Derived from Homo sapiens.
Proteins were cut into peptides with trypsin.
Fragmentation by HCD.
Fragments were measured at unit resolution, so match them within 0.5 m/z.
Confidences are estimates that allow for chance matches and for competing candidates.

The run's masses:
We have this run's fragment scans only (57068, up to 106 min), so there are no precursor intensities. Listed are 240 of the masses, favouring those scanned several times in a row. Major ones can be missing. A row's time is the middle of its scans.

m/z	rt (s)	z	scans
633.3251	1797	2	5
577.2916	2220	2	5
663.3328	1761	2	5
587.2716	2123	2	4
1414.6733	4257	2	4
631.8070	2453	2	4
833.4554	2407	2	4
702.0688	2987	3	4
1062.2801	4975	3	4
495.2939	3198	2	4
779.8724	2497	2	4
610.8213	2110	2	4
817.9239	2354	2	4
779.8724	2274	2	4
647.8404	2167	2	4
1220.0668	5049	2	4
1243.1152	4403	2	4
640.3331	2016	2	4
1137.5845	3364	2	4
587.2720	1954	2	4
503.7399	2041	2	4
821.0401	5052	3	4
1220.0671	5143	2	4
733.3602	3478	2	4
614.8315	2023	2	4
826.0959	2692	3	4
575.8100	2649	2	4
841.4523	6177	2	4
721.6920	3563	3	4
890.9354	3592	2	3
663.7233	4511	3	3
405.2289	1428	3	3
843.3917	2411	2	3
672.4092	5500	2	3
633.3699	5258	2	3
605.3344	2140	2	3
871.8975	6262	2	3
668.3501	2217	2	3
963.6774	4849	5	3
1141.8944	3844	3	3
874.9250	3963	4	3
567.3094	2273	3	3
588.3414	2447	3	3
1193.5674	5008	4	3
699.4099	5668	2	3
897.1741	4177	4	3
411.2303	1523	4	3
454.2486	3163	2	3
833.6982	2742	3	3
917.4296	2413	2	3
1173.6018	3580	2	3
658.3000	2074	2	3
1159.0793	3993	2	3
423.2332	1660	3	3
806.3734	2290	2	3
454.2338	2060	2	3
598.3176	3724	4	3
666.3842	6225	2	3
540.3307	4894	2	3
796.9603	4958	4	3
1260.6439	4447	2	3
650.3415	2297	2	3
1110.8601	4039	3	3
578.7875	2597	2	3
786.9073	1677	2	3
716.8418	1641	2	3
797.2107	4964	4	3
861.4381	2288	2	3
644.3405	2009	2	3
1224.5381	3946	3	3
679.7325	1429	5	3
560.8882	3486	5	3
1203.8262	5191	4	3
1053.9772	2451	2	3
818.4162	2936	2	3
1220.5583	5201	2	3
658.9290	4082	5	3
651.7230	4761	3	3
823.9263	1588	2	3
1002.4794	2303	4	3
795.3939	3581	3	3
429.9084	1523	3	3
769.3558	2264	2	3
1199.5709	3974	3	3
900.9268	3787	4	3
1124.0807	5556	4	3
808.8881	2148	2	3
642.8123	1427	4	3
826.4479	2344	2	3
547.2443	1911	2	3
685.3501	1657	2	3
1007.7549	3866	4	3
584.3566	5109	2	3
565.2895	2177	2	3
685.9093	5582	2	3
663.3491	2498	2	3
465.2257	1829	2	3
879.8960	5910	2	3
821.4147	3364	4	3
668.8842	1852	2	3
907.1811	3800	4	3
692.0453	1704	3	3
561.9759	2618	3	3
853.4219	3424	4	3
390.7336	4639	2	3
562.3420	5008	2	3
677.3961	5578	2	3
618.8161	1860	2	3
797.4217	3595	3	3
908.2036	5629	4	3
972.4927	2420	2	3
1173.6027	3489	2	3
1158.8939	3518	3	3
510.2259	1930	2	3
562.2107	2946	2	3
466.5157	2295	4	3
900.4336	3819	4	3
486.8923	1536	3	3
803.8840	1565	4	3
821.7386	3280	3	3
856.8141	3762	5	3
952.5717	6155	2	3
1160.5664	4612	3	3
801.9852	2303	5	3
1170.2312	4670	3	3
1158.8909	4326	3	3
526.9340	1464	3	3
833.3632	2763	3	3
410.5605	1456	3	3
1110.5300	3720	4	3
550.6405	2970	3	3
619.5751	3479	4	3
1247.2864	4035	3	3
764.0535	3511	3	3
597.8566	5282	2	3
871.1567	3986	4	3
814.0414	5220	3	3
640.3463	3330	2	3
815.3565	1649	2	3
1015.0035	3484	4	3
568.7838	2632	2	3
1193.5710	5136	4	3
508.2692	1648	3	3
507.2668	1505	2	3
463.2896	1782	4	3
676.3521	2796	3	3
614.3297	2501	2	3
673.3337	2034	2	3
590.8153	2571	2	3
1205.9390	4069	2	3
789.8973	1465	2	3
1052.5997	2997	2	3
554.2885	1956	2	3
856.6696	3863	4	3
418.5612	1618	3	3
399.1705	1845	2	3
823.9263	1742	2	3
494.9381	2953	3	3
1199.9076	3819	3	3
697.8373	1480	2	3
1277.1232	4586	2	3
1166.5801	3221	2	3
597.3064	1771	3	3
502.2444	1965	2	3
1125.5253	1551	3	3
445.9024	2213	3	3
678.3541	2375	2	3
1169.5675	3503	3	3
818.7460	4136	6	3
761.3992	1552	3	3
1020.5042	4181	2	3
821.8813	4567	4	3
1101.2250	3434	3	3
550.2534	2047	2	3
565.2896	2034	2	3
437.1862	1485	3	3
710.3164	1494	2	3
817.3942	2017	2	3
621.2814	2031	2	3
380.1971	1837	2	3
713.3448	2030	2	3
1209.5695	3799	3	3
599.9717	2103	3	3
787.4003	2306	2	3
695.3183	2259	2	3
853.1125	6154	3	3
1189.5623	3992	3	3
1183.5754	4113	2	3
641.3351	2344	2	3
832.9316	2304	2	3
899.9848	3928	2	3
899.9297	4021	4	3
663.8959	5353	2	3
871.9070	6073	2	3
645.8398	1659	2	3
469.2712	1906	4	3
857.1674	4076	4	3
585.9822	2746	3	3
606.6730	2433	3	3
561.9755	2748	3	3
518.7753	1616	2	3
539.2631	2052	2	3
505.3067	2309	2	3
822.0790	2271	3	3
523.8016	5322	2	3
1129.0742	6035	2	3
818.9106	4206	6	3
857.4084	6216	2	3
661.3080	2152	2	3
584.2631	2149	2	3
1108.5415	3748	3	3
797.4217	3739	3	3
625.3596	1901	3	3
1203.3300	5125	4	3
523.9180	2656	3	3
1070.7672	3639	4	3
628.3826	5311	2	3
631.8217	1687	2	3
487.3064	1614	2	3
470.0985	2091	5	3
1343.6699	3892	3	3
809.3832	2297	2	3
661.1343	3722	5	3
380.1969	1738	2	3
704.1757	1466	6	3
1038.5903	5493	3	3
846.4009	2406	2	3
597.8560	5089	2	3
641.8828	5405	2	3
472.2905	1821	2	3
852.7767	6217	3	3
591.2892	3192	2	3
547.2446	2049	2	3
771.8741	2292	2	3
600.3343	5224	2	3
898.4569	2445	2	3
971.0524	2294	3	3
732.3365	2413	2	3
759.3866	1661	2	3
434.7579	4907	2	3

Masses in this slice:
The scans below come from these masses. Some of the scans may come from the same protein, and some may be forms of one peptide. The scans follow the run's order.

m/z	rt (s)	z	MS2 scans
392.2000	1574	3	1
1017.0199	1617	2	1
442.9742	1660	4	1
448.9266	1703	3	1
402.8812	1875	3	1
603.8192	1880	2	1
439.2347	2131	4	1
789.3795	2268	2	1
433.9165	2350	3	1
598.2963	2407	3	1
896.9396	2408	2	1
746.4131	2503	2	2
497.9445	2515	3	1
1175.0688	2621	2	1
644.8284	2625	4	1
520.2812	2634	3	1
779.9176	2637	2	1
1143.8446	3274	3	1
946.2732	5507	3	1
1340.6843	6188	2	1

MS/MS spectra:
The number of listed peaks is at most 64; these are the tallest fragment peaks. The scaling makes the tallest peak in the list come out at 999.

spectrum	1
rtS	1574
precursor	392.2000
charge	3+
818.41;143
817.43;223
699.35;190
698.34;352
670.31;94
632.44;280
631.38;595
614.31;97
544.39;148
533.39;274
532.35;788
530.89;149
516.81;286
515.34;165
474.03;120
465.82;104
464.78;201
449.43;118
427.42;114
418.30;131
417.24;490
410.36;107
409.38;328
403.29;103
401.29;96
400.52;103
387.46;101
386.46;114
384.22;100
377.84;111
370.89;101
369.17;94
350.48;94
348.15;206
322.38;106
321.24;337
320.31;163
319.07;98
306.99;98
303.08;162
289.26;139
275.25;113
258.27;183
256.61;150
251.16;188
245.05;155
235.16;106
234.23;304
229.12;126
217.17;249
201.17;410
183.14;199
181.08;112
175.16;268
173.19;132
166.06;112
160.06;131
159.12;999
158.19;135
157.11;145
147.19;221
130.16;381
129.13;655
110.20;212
Peaks accounted for: 175.16 y1 | 289.26 y2 | 417.24 y3 | 532.35 y4 | 631.38 y5 | 817.43 y6 | 409.38 y6^2+ | 474.03 y7^2+ | 229.12 b2 | 157.11 y1-18 | 201.17 a2 | 386.46 p-18^3+ | 159.12 immonium W | 418.30 y3 M+1 | 533.39 y4 M+1 | 632.44 y5 M+1 | 818.41 y6 M+1
Leading candidate: LDEWVDKNR
Posterior probability: 99%
Alternatives: none found

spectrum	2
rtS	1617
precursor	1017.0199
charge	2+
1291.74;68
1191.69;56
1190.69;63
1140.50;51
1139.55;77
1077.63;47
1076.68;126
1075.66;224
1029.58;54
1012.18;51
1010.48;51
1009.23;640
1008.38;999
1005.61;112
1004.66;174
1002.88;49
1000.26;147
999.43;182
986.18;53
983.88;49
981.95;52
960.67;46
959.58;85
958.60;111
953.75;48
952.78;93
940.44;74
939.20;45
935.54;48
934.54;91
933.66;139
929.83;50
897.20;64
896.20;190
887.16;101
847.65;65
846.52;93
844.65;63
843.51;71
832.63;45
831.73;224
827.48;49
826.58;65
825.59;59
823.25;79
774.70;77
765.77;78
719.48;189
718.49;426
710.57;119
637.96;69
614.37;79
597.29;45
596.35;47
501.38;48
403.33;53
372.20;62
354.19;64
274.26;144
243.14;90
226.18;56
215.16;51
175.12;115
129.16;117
Peaks accounted for: 175.12 y1 | 274.26 y2 | 403.33 y3 | 718.49 y6 | 846.52 y7 | 933.66 y8 | 1004.66 y9 | 1075.66 y10 | 1190.69 y11 | 1291.74 y12 | 710.57 y13^2+ | 774.70 y14^2+ | 831.73 y15^2+ | 896.20 y16^2+ | 952.78 y17^2+ | 243.14 b2 | 372.20 b3 | 614.37 b5 | 843.51 b7 | 958.60 b8 | 1029.58 b9 | 887.16 y16-18^2+ | 226.18 b2-17 | 354.19 b3-18 | 596.35 b5-18 | 825.59 b7-18 | 826.58 b7-17 | 940.44 b8-18 | 215.16 a2 | 1008.38 p-18^2+ | 719.48 y6 M+1 | 847.65 y7 M+1 | 934.54 y8 M+1 | 959.58 b8 M+1 | 1005.61 y9 M+1 | 1076.68 y10 M+1 | 1191.69 y11 M+1
Leading candidate: EIENQKTDAASKPFAEVR
Posterior probability: 99%
Alternatives: none found

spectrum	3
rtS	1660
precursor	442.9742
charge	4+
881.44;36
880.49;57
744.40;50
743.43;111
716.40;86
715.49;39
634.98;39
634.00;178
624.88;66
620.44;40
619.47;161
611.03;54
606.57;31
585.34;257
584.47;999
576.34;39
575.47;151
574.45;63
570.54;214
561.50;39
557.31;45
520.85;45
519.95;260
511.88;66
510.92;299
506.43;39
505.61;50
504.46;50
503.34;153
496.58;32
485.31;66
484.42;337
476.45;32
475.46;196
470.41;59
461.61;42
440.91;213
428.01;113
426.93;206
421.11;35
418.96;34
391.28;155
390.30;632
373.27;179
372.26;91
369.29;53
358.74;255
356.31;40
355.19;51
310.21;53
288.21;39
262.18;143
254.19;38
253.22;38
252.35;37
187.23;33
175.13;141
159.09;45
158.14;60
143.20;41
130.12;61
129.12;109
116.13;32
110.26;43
Peaks accounted for: 175.13 y1 | 262.18 y2 | 390.30 y3 | 503.34 y4 | 369.29 b3 | 557.31 b5 | 743.43 b6 | 880.49 b7 | 440.91 b7^2+ | 484.42 b8^2+ | 519.95 b9^2+ | 584.47 b10^2+ | 634.00 b11^2+ | 158.14 y1-17 | 373.27 y3-17 | 475.46 b8-18^2+ | 510.92 b9-18^2+ | 575.47 b10-18^2+ | 129.12 a1 | 372.26 y3-18 or b6^2+ | 110.26 immonium H | 391.28 y3 M+1 | 504.46 y4 M+1 | 744.40 b6 M+1 | 881.44 b7 M+1
Leading candidate: RPDSTWHSAEVIQSR
Posterior probability: 99%
Alternatives: none found

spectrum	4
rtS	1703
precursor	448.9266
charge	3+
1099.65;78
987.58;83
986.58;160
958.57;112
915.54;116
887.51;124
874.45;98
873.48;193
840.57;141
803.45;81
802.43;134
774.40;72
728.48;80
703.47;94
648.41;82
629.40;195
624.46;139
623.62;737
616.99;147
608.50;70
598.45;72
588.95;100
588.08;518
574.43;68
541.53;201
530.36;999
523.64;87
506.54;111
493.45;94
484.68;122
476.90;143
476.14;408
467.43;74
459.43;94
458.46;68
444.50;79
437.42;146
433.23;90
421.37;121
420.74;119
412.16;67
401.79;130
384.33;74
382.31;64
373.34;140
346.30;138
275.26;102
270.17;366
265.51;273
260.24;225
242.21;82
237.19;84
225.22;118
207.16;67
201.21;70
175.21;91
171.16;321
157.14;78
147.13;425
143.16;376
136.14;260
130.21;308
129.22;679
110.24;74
Peaks accounted for: 147.13 y1 | 260.24 y2 | 373.34 y3 | 598.45 y5 | 506.54 y8^2+ | 588.08 y9^2+ | 623.62 y10^2+ | 171.16 b2 | 129.22 y1-18 | 242.21 y2-18 | 143.16 a2 | 136.14 immonium Y
Leading candidate: VAYQREPQILK
Posterior probability: 95%
Alternatives: none found

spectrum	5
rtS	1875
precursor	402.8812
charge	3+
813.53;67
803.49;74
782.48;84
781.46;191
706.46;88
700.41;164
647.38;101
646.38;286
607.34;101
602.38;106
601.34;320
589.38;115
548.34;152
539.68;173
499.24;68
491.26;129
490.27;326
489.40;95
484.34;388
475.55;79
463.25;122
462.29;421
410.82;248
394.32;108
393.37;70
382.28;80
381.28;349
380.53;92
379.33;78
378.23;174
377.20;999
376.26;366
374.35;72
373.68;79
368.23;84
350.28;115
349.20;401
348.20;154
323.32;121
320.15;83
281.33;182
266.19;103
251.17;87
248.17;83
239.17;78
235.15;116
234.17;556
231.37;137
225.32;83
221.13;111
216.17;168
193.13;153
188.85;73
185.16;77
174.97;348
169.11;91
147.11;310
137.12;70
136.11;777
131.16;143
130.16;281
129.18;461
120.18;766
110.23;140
Peaks accounted for: 147.11 y1 | 234.17 y2 | 381.28 y3 | 601.34 y5 | 700.41 y6 | 813.53 y7 | 539.68 y10^2+ | 394.32 b4 | 129.18 y1-18 | 216.17 y2-18 | 169.11 b2-17 | 239.17 b3-18 | 377.20 b4-17 | 323.32 b7-18^2+ | 110.23 immonium H | 120.18 immonium F | 136.11 immonium Y | 378.23 b4-17 M+1 | 382.28 y3 M+1 | 602.38 y5 M+1
Leading candidate: QGAHIVGYFSK
Posterior probability: 99%
Alternatives: none found

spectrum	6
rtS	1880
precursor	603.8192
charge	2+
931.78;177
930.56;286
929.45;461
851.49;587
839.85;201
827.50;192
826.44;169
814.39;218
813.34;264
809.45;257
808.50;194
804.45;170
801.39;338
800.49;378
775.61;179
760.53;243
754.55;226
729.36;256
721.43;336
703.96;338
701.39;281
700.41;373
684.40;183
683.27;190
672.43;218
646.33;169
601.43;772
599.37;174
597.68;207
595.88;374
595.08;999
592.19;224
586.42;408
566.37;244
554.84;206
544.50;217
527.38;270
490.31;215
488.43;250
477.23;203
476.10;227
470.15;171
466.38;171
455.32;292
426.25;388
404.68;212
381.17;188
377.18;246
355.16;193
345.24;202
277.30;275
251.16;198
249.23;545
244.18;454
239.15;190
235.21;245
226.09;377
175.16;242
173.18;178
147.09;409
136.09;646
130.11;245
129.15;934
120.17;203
The same neutral mass as scan 5, in a different charge state and at about the same time. Recurring here: scan 5's y1, y3, y5, y6 and y7.
Peaks accounted for: 147.09 y1 | 381.17 y3 | 544.50 y4 | 601.43 y5 | 700.41 y6 | 813.34 y7 | 826.44 b8 | 129.15 y1-18 | 239.15 b3-18 | 377.18 b4-17 | 490.31 b5-17 | 646.33 b7-17 | 808.50 b8-18 | 809.45 b8-17 | 595.08 p-18^2+ | 120.17 immonium F | 136.09 immonium Y
Leading candidate: QGAHIVGYFSK
Posterior probability: 99%
Alternatives: none found

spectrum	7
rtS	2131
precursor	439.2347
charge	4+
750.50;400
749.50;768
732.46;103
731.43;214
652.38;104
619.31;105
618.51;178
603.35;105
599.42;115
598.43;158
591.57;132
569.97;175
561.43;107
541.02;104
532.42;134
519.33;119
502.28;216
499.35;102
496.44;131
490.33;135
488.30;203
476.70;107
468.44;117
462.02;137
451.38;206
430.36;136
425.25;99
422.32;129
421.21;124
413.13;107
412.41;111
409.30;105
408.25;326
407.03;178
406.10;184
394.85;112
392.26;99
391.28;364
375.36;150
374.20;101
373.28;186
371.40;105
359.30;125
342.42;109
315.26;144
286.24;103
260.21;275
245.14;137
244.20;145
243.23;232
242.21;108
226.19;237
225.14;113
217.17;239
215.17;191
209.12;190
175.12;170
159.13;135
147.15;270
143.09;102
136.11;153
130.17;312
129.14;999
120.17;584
Peaks accounted for: 147.15 y1 | 652.38 y6 | 749.50 y7 | 375.36 y7^2+ | 496.44 y9^2+ | 569.97 y10^2+ | 618.51 y11^2+ | 391.28 b3 | 519.33 b4 | 129.14 y1-18 | 490.33 y4-18 | 502.28 b4-17 | 242.21 b2-18 or y2-18 | 243.23 y2-17 or b2-17 | 260.21 y2 or b2 | 120.17 immonium F | 392.26 b3 M+1 | 750.50 y7 M+1
Leading candidate: KMMQPFNKPSGTFIK
Posterior probability: 99%
Alternatives: none found

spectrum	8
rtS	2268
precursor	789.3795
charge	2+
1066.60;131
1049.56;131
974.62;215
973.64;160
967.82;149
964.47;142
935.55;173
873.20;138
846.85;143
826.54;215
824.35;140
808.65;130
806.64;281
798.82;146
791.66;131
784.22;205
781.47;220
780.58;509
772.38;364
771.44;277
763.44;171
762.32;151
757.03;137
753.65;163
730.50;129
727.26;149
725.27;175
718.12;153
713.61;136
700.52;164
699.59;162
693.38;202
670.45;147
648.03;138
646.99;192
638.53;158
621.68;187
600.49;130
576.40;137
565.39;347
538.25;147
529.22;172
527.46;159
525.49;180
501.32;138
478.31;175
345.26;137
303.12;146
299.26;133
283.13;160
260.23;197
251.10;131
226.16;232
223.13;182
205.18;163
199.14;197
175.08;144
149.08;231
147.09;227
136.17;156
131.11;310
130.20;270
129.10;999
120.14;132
Peaks accounted for: 147.09 y1 | 260.23 y2 | 478.31 y4 | 565.39 y5 | 693.38 y6 | 806.64 y7 | 935.55 y8 | 1049.56 y9 | 525.49 y9^2+ | 646.99 y11^2+ | 199.14 b2 | 529.22 b5 | 772.38 b7 | 129.10 y1-18 | 501.32 a5 | 780.58 p-18^2+
Leading candidate: [Gln->pyro-Glu]-QSSQDNELKSSMLK
Posterior probability: 99%
Alternatives: none found

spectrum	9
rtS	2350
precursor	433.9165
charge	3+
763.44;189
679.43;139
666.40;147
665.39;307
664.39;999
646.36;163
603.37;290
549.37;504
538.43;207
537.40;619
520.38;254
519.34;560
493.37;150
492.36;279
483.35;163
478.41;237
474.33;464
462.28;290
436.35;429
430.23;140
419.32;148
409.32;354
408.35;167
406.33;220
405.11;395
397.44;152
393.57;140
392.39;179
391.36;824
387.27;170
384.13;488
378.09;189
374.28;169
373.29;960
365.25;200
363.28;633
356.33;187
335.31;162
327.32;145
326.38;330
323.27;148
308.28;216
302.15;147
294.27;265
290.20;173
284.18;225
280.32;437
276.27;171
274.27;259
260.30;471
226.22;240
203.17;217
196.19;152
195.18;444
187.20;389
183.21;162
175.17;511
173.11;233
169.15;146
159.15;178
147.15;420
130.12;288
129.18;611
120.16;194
Peaks accounted for: 147.15 y1 | 260.30 y2 | 363.28 y3 | 462.28 y4 | 549.37 y5 | 664.39 y6 | 763.44 y7 | 226.22 b2 | 323.27 b3 | 436.35 b4 | 537.40 b5 | 129.18 y1-18 | 419.32 b4-17 | 519.34 b5-18 | 408.35 a4 | 538.43 b5 M+1 | 665.39 y6 M+1
Leading candidate: KPPITVDSVCLK
Posterior probability: 90%
Alternatives: none found

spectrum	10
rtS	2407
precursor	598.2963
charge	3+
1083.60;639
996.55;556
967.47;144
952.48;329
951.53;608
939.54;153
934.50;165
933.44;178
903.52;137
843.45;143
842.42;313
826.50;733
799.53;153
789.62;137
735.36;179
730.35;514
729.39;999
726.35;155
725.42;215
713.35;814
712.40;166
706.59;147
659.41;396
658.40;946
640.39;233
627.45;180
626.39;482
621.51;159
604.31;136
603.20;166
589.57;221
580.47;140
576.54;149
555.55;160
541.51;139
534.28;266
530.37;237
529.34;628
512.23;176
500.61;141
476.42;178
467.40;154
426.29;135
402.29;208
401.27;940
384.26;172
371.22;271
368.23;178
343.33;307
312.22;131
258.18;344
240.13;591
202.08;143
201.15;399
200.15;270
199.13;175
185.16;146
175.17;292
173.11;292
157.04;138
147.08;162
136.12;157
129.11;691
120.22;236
Peaks accounted for: 175.17 y1 | 401.27 y3 | 201.15 y3^2+ | 529.34 y4 | 658.40 y5 | 729.39 y6 | 842.42 y7 | 735.36 b6 | 368.23 b6^2+ | 951.53 b8 | 476.42 b8^2+ | 384.26 y3-17 | 640.39 y5-18 | 712.40 y6-17 | 185.16 b2-17 | 933.44 b8-18 | 467.40 b8-18^2+ | 136.12 immonium Y | 402.29 y3 M+1 | 530.37 y4 M+1 | 659.41 y5 M+1 | 730.35 y6 M+1 | 843.45 y7 M+1 | 952.48 b8 M+1
Leading candidate: NSEKYLSELAEQPER
Posterior probability: 99%
Alternatives: none found

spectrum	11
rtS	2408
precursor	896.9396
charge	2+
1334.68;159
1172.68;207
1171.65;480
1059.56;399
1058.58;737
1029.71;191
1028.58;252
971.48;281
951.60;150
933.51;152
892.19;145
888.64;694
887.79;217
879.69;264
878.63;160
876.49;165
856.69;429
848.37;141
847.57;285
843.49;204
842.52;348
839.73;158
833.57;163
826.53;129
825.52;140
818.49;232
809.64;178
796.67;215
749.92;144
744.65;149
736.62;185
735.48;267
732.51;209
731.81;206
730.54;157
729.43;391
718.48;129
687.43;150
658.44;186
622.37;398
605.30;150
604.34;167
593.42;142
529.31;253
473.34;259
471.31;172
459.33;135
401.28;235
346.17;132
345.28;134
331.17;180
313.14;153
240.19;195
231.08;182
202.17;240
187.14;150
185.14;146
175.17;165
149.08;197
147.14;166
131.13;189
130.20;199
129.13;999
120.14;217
Same neutral mass as scan 10, at another charge and at about the same time. The peaks in common include scan 10's b6, b8, y1, y3, y4, y5, y6 and y7.
Peaks accounted for: 175.17 y1 | 401.28 y3 | 529.31 y4 | 658.44 y5 | 729.43 y6 | 842.52 y7 | 971.48 y8 | 1058.58 y9 | 1171.65 y10 | 1334.68 y11 | 796.67 y13^2+ | 202.17 b2 | 331.17 b3 | 459.33 b4 | 622.37 b5 | 735.48 b6 | 951.60 b8 | 825.52 y7-17 | 185.14 b2-17 | 313.14 b3-18 | 604.34 b5-18 | 718.48 b6-17 | 933.51 b8-18 | 730.54 y6 M+1 | 843.49 y7 M+1 | 1059.56 y9 M+1 | 1172.68 y10 M+1
Leading candidate: NSEKYLSELAEQPER
Posterior probability: 99%
Alternatives: none found

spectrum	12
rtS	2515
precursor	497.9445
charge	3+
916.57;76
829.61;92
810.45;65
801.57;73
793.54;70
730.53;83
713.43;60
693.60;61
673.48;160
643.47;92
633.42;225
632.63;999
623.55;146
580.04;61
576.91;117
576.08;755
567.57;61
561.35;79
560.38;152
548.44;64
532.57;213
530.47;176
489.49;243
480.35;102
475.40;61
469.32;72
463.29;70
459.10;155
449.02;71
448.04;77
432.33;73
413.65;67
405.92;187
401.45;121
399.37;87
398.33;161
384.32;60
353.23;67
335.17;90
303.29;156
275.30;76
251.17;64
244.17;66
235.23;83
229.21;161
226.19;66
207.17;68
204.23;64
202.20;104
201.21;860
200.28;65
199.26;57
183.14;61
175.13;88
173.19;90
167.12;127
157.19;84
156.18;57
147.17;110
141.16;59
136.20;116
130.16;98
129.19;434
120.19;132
Peaks accounted for: 175.13 y1 | 303.29 y2 | 432.33 y3 | 560.38 y4 | 673.48 y5 | 801.57 y6 | 916.57 y7 | 459.10 y7^2+ | 532.57 y8^2+ | 576.08 y9^2+ | 632.63 y10^2+ | 229.21 b2 | 157.19 y1-18 | 623.55 y10-18^2+ | 201.21 a2 | 401.45 y6^2+ or b7-18^2+ | 120.19 immonium F
Leading candidate: DILSFDKIKEQR
Posterior probability: 99%
Alternatives: none found

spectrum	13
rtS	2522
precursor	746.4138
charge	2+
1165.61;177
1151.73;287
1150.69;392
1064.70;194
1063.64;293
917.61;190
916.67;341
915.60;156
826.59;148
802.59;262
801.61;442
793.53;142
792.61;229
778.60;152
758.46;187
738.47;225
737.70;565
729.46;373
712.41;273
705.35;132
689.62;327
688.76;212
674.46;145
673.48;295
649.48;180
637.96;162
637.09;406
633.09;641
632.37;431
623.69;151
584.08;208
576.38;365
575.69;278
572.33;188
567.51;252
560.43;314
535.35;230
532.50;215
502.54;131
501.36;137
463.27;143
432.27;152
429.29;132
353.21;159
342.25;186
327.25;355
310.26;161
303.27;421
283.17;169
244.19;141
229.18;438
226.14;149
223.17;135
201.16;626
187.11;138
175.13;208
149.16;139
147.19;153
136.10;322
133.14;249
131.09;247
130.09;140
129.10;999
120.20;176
The same neutral mass as scan 12, in a different charge state and at about the same time. Recurring here: scan 12's y2, y3, y4, y5, y6, y7, y8^2+ and y10^2+.
Peaks accounted for: 175.13 y1 | 303.27 y2 | 432.27 y3 | 560.43 y4 | 673.48 y5 | 801.61 y6 | 916.67 y7 | 1063.64 y8 | 532.50 y8^2+ | 1150.69 y9 | 632.37 y10^2+ | 229.18 b2 | 342.25 b3 | 429.29 b4 | 576.38 b5 | 915.60 b8-17 | 201.16 a2 | 737.70 p-18^2+ | 120.20 immonium F | 674.46 y5 M+1 | 802.59 y6 M+1 | 917.61 y7 M+1 | 1064.70 y8 M+1 | 1151.73 y9 M+1
Leading candidate: DILSFDKIKEQR
Posterior probability: 99%
Alternatives: none found

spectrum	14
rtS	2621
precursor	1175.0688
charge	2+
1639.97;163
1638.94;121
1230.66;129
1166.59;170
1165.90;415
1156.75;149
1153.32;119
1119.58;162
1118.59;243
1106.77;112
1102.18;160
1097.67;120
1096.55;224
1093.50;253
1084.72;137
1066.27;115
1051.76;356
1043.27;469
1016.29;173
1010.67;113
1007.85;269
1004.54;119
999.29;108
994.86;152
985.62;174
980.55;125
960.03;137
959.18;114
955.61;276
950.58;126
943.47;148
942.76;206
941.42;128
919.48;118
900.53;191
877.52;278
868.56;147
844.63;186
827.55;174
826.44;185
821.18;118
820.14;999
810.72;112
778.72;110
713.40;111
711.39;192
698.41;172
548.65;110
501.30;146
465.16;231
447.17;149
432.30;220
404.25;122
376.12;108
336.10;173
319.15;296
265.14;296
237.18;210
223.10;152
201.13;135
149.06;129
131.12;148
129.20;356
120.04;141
Peaks accounted for: 432.30 y4 | 698.41 y6 | 955.61 y8 | 1084.72 y9 | 1638.94 y15 | 820.14 y15^2+ | 877.52 y16^2+ | 1007.85 y18^2+ | 1043.27 y19^2+ | 265.14 b2 | 336.10 b3 | 465.16 b4 | 711.39 b6 | 1010.67 b9 | 826.44 b15^2+ | 1051.76 b19^2+ | 1102.18 b20^2+ | 129.20 y1-18 | 447.17 b4-18 | 237.18 a2 | 1165.90 p-18^2+
Leading candidate: TYAEMDPTTAALEKEHEAITK
Posterior probability: 99%
Alternatives: none found

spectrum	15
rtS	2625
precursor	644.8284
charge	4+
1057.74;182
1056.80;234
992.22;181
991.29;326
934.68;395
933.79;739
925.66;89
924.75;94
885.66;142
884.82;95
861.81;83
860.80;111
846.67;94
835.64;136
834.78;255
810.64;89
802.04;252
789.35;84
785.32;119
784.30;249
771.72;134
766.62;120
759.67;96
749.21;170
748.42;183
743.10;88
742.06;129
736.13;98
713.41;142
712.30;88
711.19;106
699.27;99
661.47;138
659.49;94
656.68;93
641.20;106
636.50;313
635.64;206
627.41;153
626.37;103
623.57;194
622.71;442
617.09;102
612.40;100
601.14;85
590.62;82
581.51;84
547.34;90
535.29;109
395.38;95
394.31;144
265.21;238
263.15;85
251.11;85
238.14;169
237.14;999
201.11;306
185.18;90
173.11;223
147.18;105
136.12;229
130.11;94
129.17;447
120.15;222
Against scan 14, this peptide measures about 227.16 Da heavier. Shared peaks include scan 14's b2 and b6. Moved by the same mass, divided by the ion's charge: that scan's y4 to 659.49 (y6 here), y15^2+ to 933.79 (y17^2+ here), y16^2+ to 991.29 (y18^2+ here).
Peaks accounted for: 147.18 y1 | 659.49 y6 | 656.68 y11^2+ | 748.42 y13^2+ | 784.30 y14^2+ | 834.78 y15^2+ | 590.62 y16^3+ | 933.79 y17^2+ | 622.71 y17^3+ | 991.29 y18^2+ | 1056.80 y19^2+ | 265.21 b2 | 711.19 b6 | 129.17 y1-18 | 237.14 a2 | 136.12 immonium Y
Leading candidate: TYAEMDPTTAALEKEHEAITKVK
Posterior probability: 99%
Alternatives: none found

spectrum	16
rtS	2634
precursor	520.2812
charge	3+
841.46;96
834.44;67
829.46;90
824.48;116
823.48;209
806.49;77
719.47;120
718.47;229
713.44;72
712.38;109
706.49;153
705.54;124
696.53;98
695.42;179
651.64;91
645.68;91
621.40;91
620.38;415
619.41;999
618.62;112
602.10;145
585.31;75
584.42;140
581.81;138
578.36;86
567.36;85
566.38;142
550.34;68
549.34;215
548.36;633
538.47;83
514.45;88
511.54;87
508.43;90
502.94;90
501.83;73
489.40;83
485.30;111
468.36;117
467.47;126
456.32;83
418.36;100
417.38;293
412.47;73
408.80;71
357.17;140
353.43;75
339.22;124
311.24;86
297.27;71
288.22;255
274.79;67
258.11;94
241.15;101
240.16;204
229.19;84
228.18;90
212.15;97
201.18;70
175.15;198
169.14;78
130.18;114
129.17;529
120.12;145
Peaks accounted for: 175.15 y1 | 288.22 y2 | 417.38 y3 | 548.36 y4 | 274.79 y4^2+ | 619.41 y5 | 718.47 y6 | 602.10 y10^2+ | 651.64 y11^2+ | 258.11 b2 | 485.30 b4 | 584.42 b5 | 841.46 b7 | 240.16 b2-18 | 339.22 b3-18 | 566.38 b5-18 | 695.42 b6-18 | 823.48 b7-18 | 412.47 b7-18^2+ | 357.17 b3 or b6^2+ | 514.45 p-18^3+ | 418.36 y3 M+1 | 549.34 y4 M+1 | 620.38 y5 M+1 | 696.53 b6-18 M+1 | 719.47 y6 M+1 | 824.48 b7-18 M+1
Leading candidate: EQVKVEQVAMELR
Posterior probability: 99%
Alternatives: none found

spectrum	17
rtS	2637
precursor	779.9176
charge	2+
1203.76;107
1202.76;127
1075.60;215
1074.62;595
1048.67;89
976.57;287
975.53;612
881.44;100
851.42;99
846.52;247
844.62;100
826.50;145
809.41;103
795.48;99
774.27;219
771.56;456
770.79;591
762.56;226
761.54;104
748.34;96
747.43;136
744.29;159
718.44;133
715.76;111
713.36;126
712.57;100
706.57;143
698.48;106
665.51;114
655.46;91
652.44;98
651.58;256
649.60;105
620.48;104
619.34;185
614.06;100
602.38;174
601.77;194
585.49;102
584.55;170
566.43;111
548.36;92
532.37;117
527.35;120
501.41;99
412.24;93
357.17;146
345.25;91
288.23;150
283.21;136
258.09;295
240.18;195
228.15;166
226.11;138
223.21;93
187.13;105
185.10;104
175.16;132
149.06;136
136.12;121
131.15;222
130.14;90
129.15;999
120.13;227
Same neutral mass as scan 16, at another charge and at about the same time. The peaks in common include that scan's b2, y1, y2, y4, y5, y6 and y11^2+.
Peaks accounted for: 175.16 y1 | 288.23 y2 | 548.36 y4 | 619.34 y5 | 718.44 y6 | 846.52 y7 | 975.53 y8 | 1074.62 y9 | 1202.76 y10 | 651.58 y11^2+ | 258.09 b2 | 357.17 b3 | 713.36 b6 | 240.18 b2-18 | 566.43 b5-18 | 770.79 p-18^2+ | 976.57 y8 M+1 | 1075.60 y9 M+1 | 1203.76 y10 M+1
Leading candidate: EQVKVEQVAMELR
Posterior probability: 99%
Alternatives: none found

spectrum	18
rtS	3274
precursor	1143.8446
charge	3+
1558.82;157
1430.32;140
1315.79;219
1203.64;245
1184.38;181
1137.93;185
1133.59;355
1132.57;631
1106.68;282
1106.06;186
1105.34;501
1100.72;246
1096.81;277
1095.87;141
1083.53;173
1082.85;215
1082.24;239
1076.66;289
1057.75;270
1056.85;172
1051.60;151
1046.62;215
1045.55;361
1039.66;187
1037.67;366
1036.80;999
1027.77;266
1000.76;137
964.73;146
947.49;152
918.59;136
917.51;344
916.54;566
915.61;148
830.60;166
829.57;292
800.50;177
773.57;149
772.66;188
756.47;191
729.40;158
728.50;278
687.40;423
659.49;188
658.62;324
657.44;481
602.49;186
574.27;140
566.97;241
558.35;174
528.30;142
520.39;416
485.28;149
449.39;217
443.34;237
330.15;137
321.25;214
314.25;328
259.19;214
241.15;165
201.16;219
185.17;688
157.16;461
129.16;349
Peaks accounted for: 321.25 y3 | 449.39 y4 | 520.39 y5 | 657.44 y6 | 728.50 y7 | 829.57 y8 | 916.54 y9 | 1045.55 y10 | 1132.57 y11 | 566.97 y11^2+ | 1203.64 y12 | 602.49 y12^2+ | 1036.80 y20^2+ | 1105.34 y21^2+ | 1184.38 y23^2+ | 1082.24 y30^3+ | 1106.06 y31^3+ | 185.17 b2 | 314.25 b3 | 443.34 b4 | 687.40 b6 | 800.50 b7 | 947.49 b8 | 1056.85 b19^2+ | 129.16 y1-18 | 1027.77 y20-18^2+ | 157.16 a2 | 1137.93 p-18^3+ | 729.40 y7 M+1 | 917.51 y9 M+1 | 1046.62 y10 M+1 | 1133.59 y11 M+1
Leading candidate: LAEEEDLFDSAHPEEGDLDLASESTAHAQSSK with an M+1 precursor
Posterior probability: 25%
Alternatives: other 75%

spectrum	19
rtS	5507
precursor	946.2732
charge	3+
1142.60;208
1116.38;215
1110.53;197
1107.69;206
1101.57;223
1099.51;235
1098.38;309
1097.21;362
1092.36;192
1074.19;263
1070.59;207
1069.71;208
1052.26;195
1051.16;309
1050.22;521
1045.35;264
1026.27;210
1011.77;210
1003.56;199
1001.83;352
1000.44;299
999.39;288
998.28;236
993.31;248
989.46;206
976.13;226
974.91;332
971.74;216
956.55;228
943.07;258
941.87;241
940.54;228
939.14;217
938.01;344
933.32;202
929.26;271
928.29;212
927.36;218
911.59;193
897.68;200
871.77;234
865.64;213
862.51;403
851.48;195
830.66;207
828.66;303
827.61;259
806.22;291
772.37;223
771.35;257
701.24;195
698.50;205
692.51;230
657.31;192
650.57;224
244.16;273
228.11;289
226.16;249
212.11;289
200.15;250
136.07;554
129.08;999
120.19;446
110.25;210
Peaks accounted for: nothing assigned
Leading candidate: no reliable match

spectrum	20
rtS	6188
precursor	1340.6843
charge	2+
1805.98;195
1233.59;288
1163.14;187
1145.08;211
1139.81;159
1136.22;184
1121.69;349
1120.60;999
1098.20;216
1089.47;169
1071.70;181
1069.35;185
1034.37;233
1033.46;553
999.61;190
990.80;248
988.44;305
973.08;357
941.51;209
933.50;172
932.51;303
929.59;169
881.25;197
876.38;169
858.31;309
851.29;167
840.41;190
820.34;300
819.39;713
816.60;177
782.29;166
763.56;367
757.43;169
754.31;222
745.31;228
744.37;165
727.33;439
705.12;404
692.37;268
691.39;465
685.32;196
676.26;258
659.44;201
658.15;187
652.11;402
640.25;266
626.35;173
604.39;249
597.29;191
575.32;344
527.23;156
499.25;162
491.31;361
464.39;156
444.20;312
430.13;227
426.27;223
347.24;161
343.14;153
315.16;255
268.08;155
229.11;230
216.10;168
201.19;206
Peaks accounted for: 491.31 y4 | 604.39 y5 | 691.39 y6 | 819.39 y7 | 932.51 y8 | 1033.46 y9 | 1120.60 y10 | 1233.59 y11 | 229.11 b2 | 444.20 b4 | 575.32 b5 | 676.26 b6 | 876.38 b8 | 426.27 b4-18 | 658.15 b6-18 | 745.31 b7-18 | 858.31 b8-18 | 201.19 a2 | 692.37 y6 M+1 | 820.34 y7 M+1 | 933.50 y8 M+1 | 1034.37 y9 M+1 | 1121.69 y10 M+1
Leading candidate: DLSQMTSITQNDIISTLQSLNMVK
Posterior probability: 99%
Alternatives: none found

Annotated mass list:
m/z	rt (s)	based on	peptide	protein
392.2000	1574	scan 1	LDEWVDKNR	KAT8
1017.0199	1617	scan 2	EIENQKTDAASKPFAEVR	PPIG
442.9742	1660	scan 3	RPDSTWHSAEVIQSR	KAT8
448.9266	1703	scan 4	VAYQREPQILK	NOL6
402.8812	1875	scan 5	QGAHIVGYFSK	KAT8
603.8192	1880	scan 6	QGAHIVGYFSK	KAT8
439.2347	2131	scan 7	KMMQPFNKPSGTFIK	ZNF326
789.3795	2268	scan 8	[Gln->pyro-Glu]-QSSQDNELKSSMLK	PPIG
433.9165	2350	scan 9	KPPITVDSVCLK	KAT8
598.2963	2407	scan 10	NSEKYLSELAEQPER	KAT8
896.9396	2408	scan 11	NSEKYLSELAEQPER	KAT8
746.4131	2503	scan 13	DILSFDKIKEQR	SAFB2
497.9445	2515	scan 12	DILSFDKIKEQR	SAFB2
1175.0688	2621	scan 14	TYAEMDPTTAALEKEHEAITK	KAT8
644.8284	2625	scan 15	TYAEMDPTTAALEKEHEAITKVK	KAT8
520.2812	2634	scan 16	EQVKVEQVAMELR	BRD1
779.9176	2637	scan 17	EQVKVEQVAMELR	BRD1
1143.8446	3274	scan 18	LAEEEDLFDSAHPEEGDLDLASESTAHAQSSK with an M+1 precursor (only a guess)	SAFB2 (or a close relative), if the peptide is right
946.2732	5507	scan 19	unknown	-
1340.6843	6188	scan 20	DLSQMTSITQNDIISTLQSLNMVK	KAT8

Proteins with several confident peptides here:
- Scans 1, 3, 5, 6, 9, 10, 11, 14, 15 and 20: 8 peptides of Histone acetyltransferase KAT8 (KAT8, Q9H7Z6). These scans cover residues 65-79, 100-108, 122-136, 155-177, 294-304, 384-407 and 433-444 of its 458 residues.
- Scans 2 and 8: 2 peptides of Peptidyl-prolyl cis-trans isomerase G (PPIG, Q13427). These scans cover residues 153-170 and 694-707 of its 754 residues.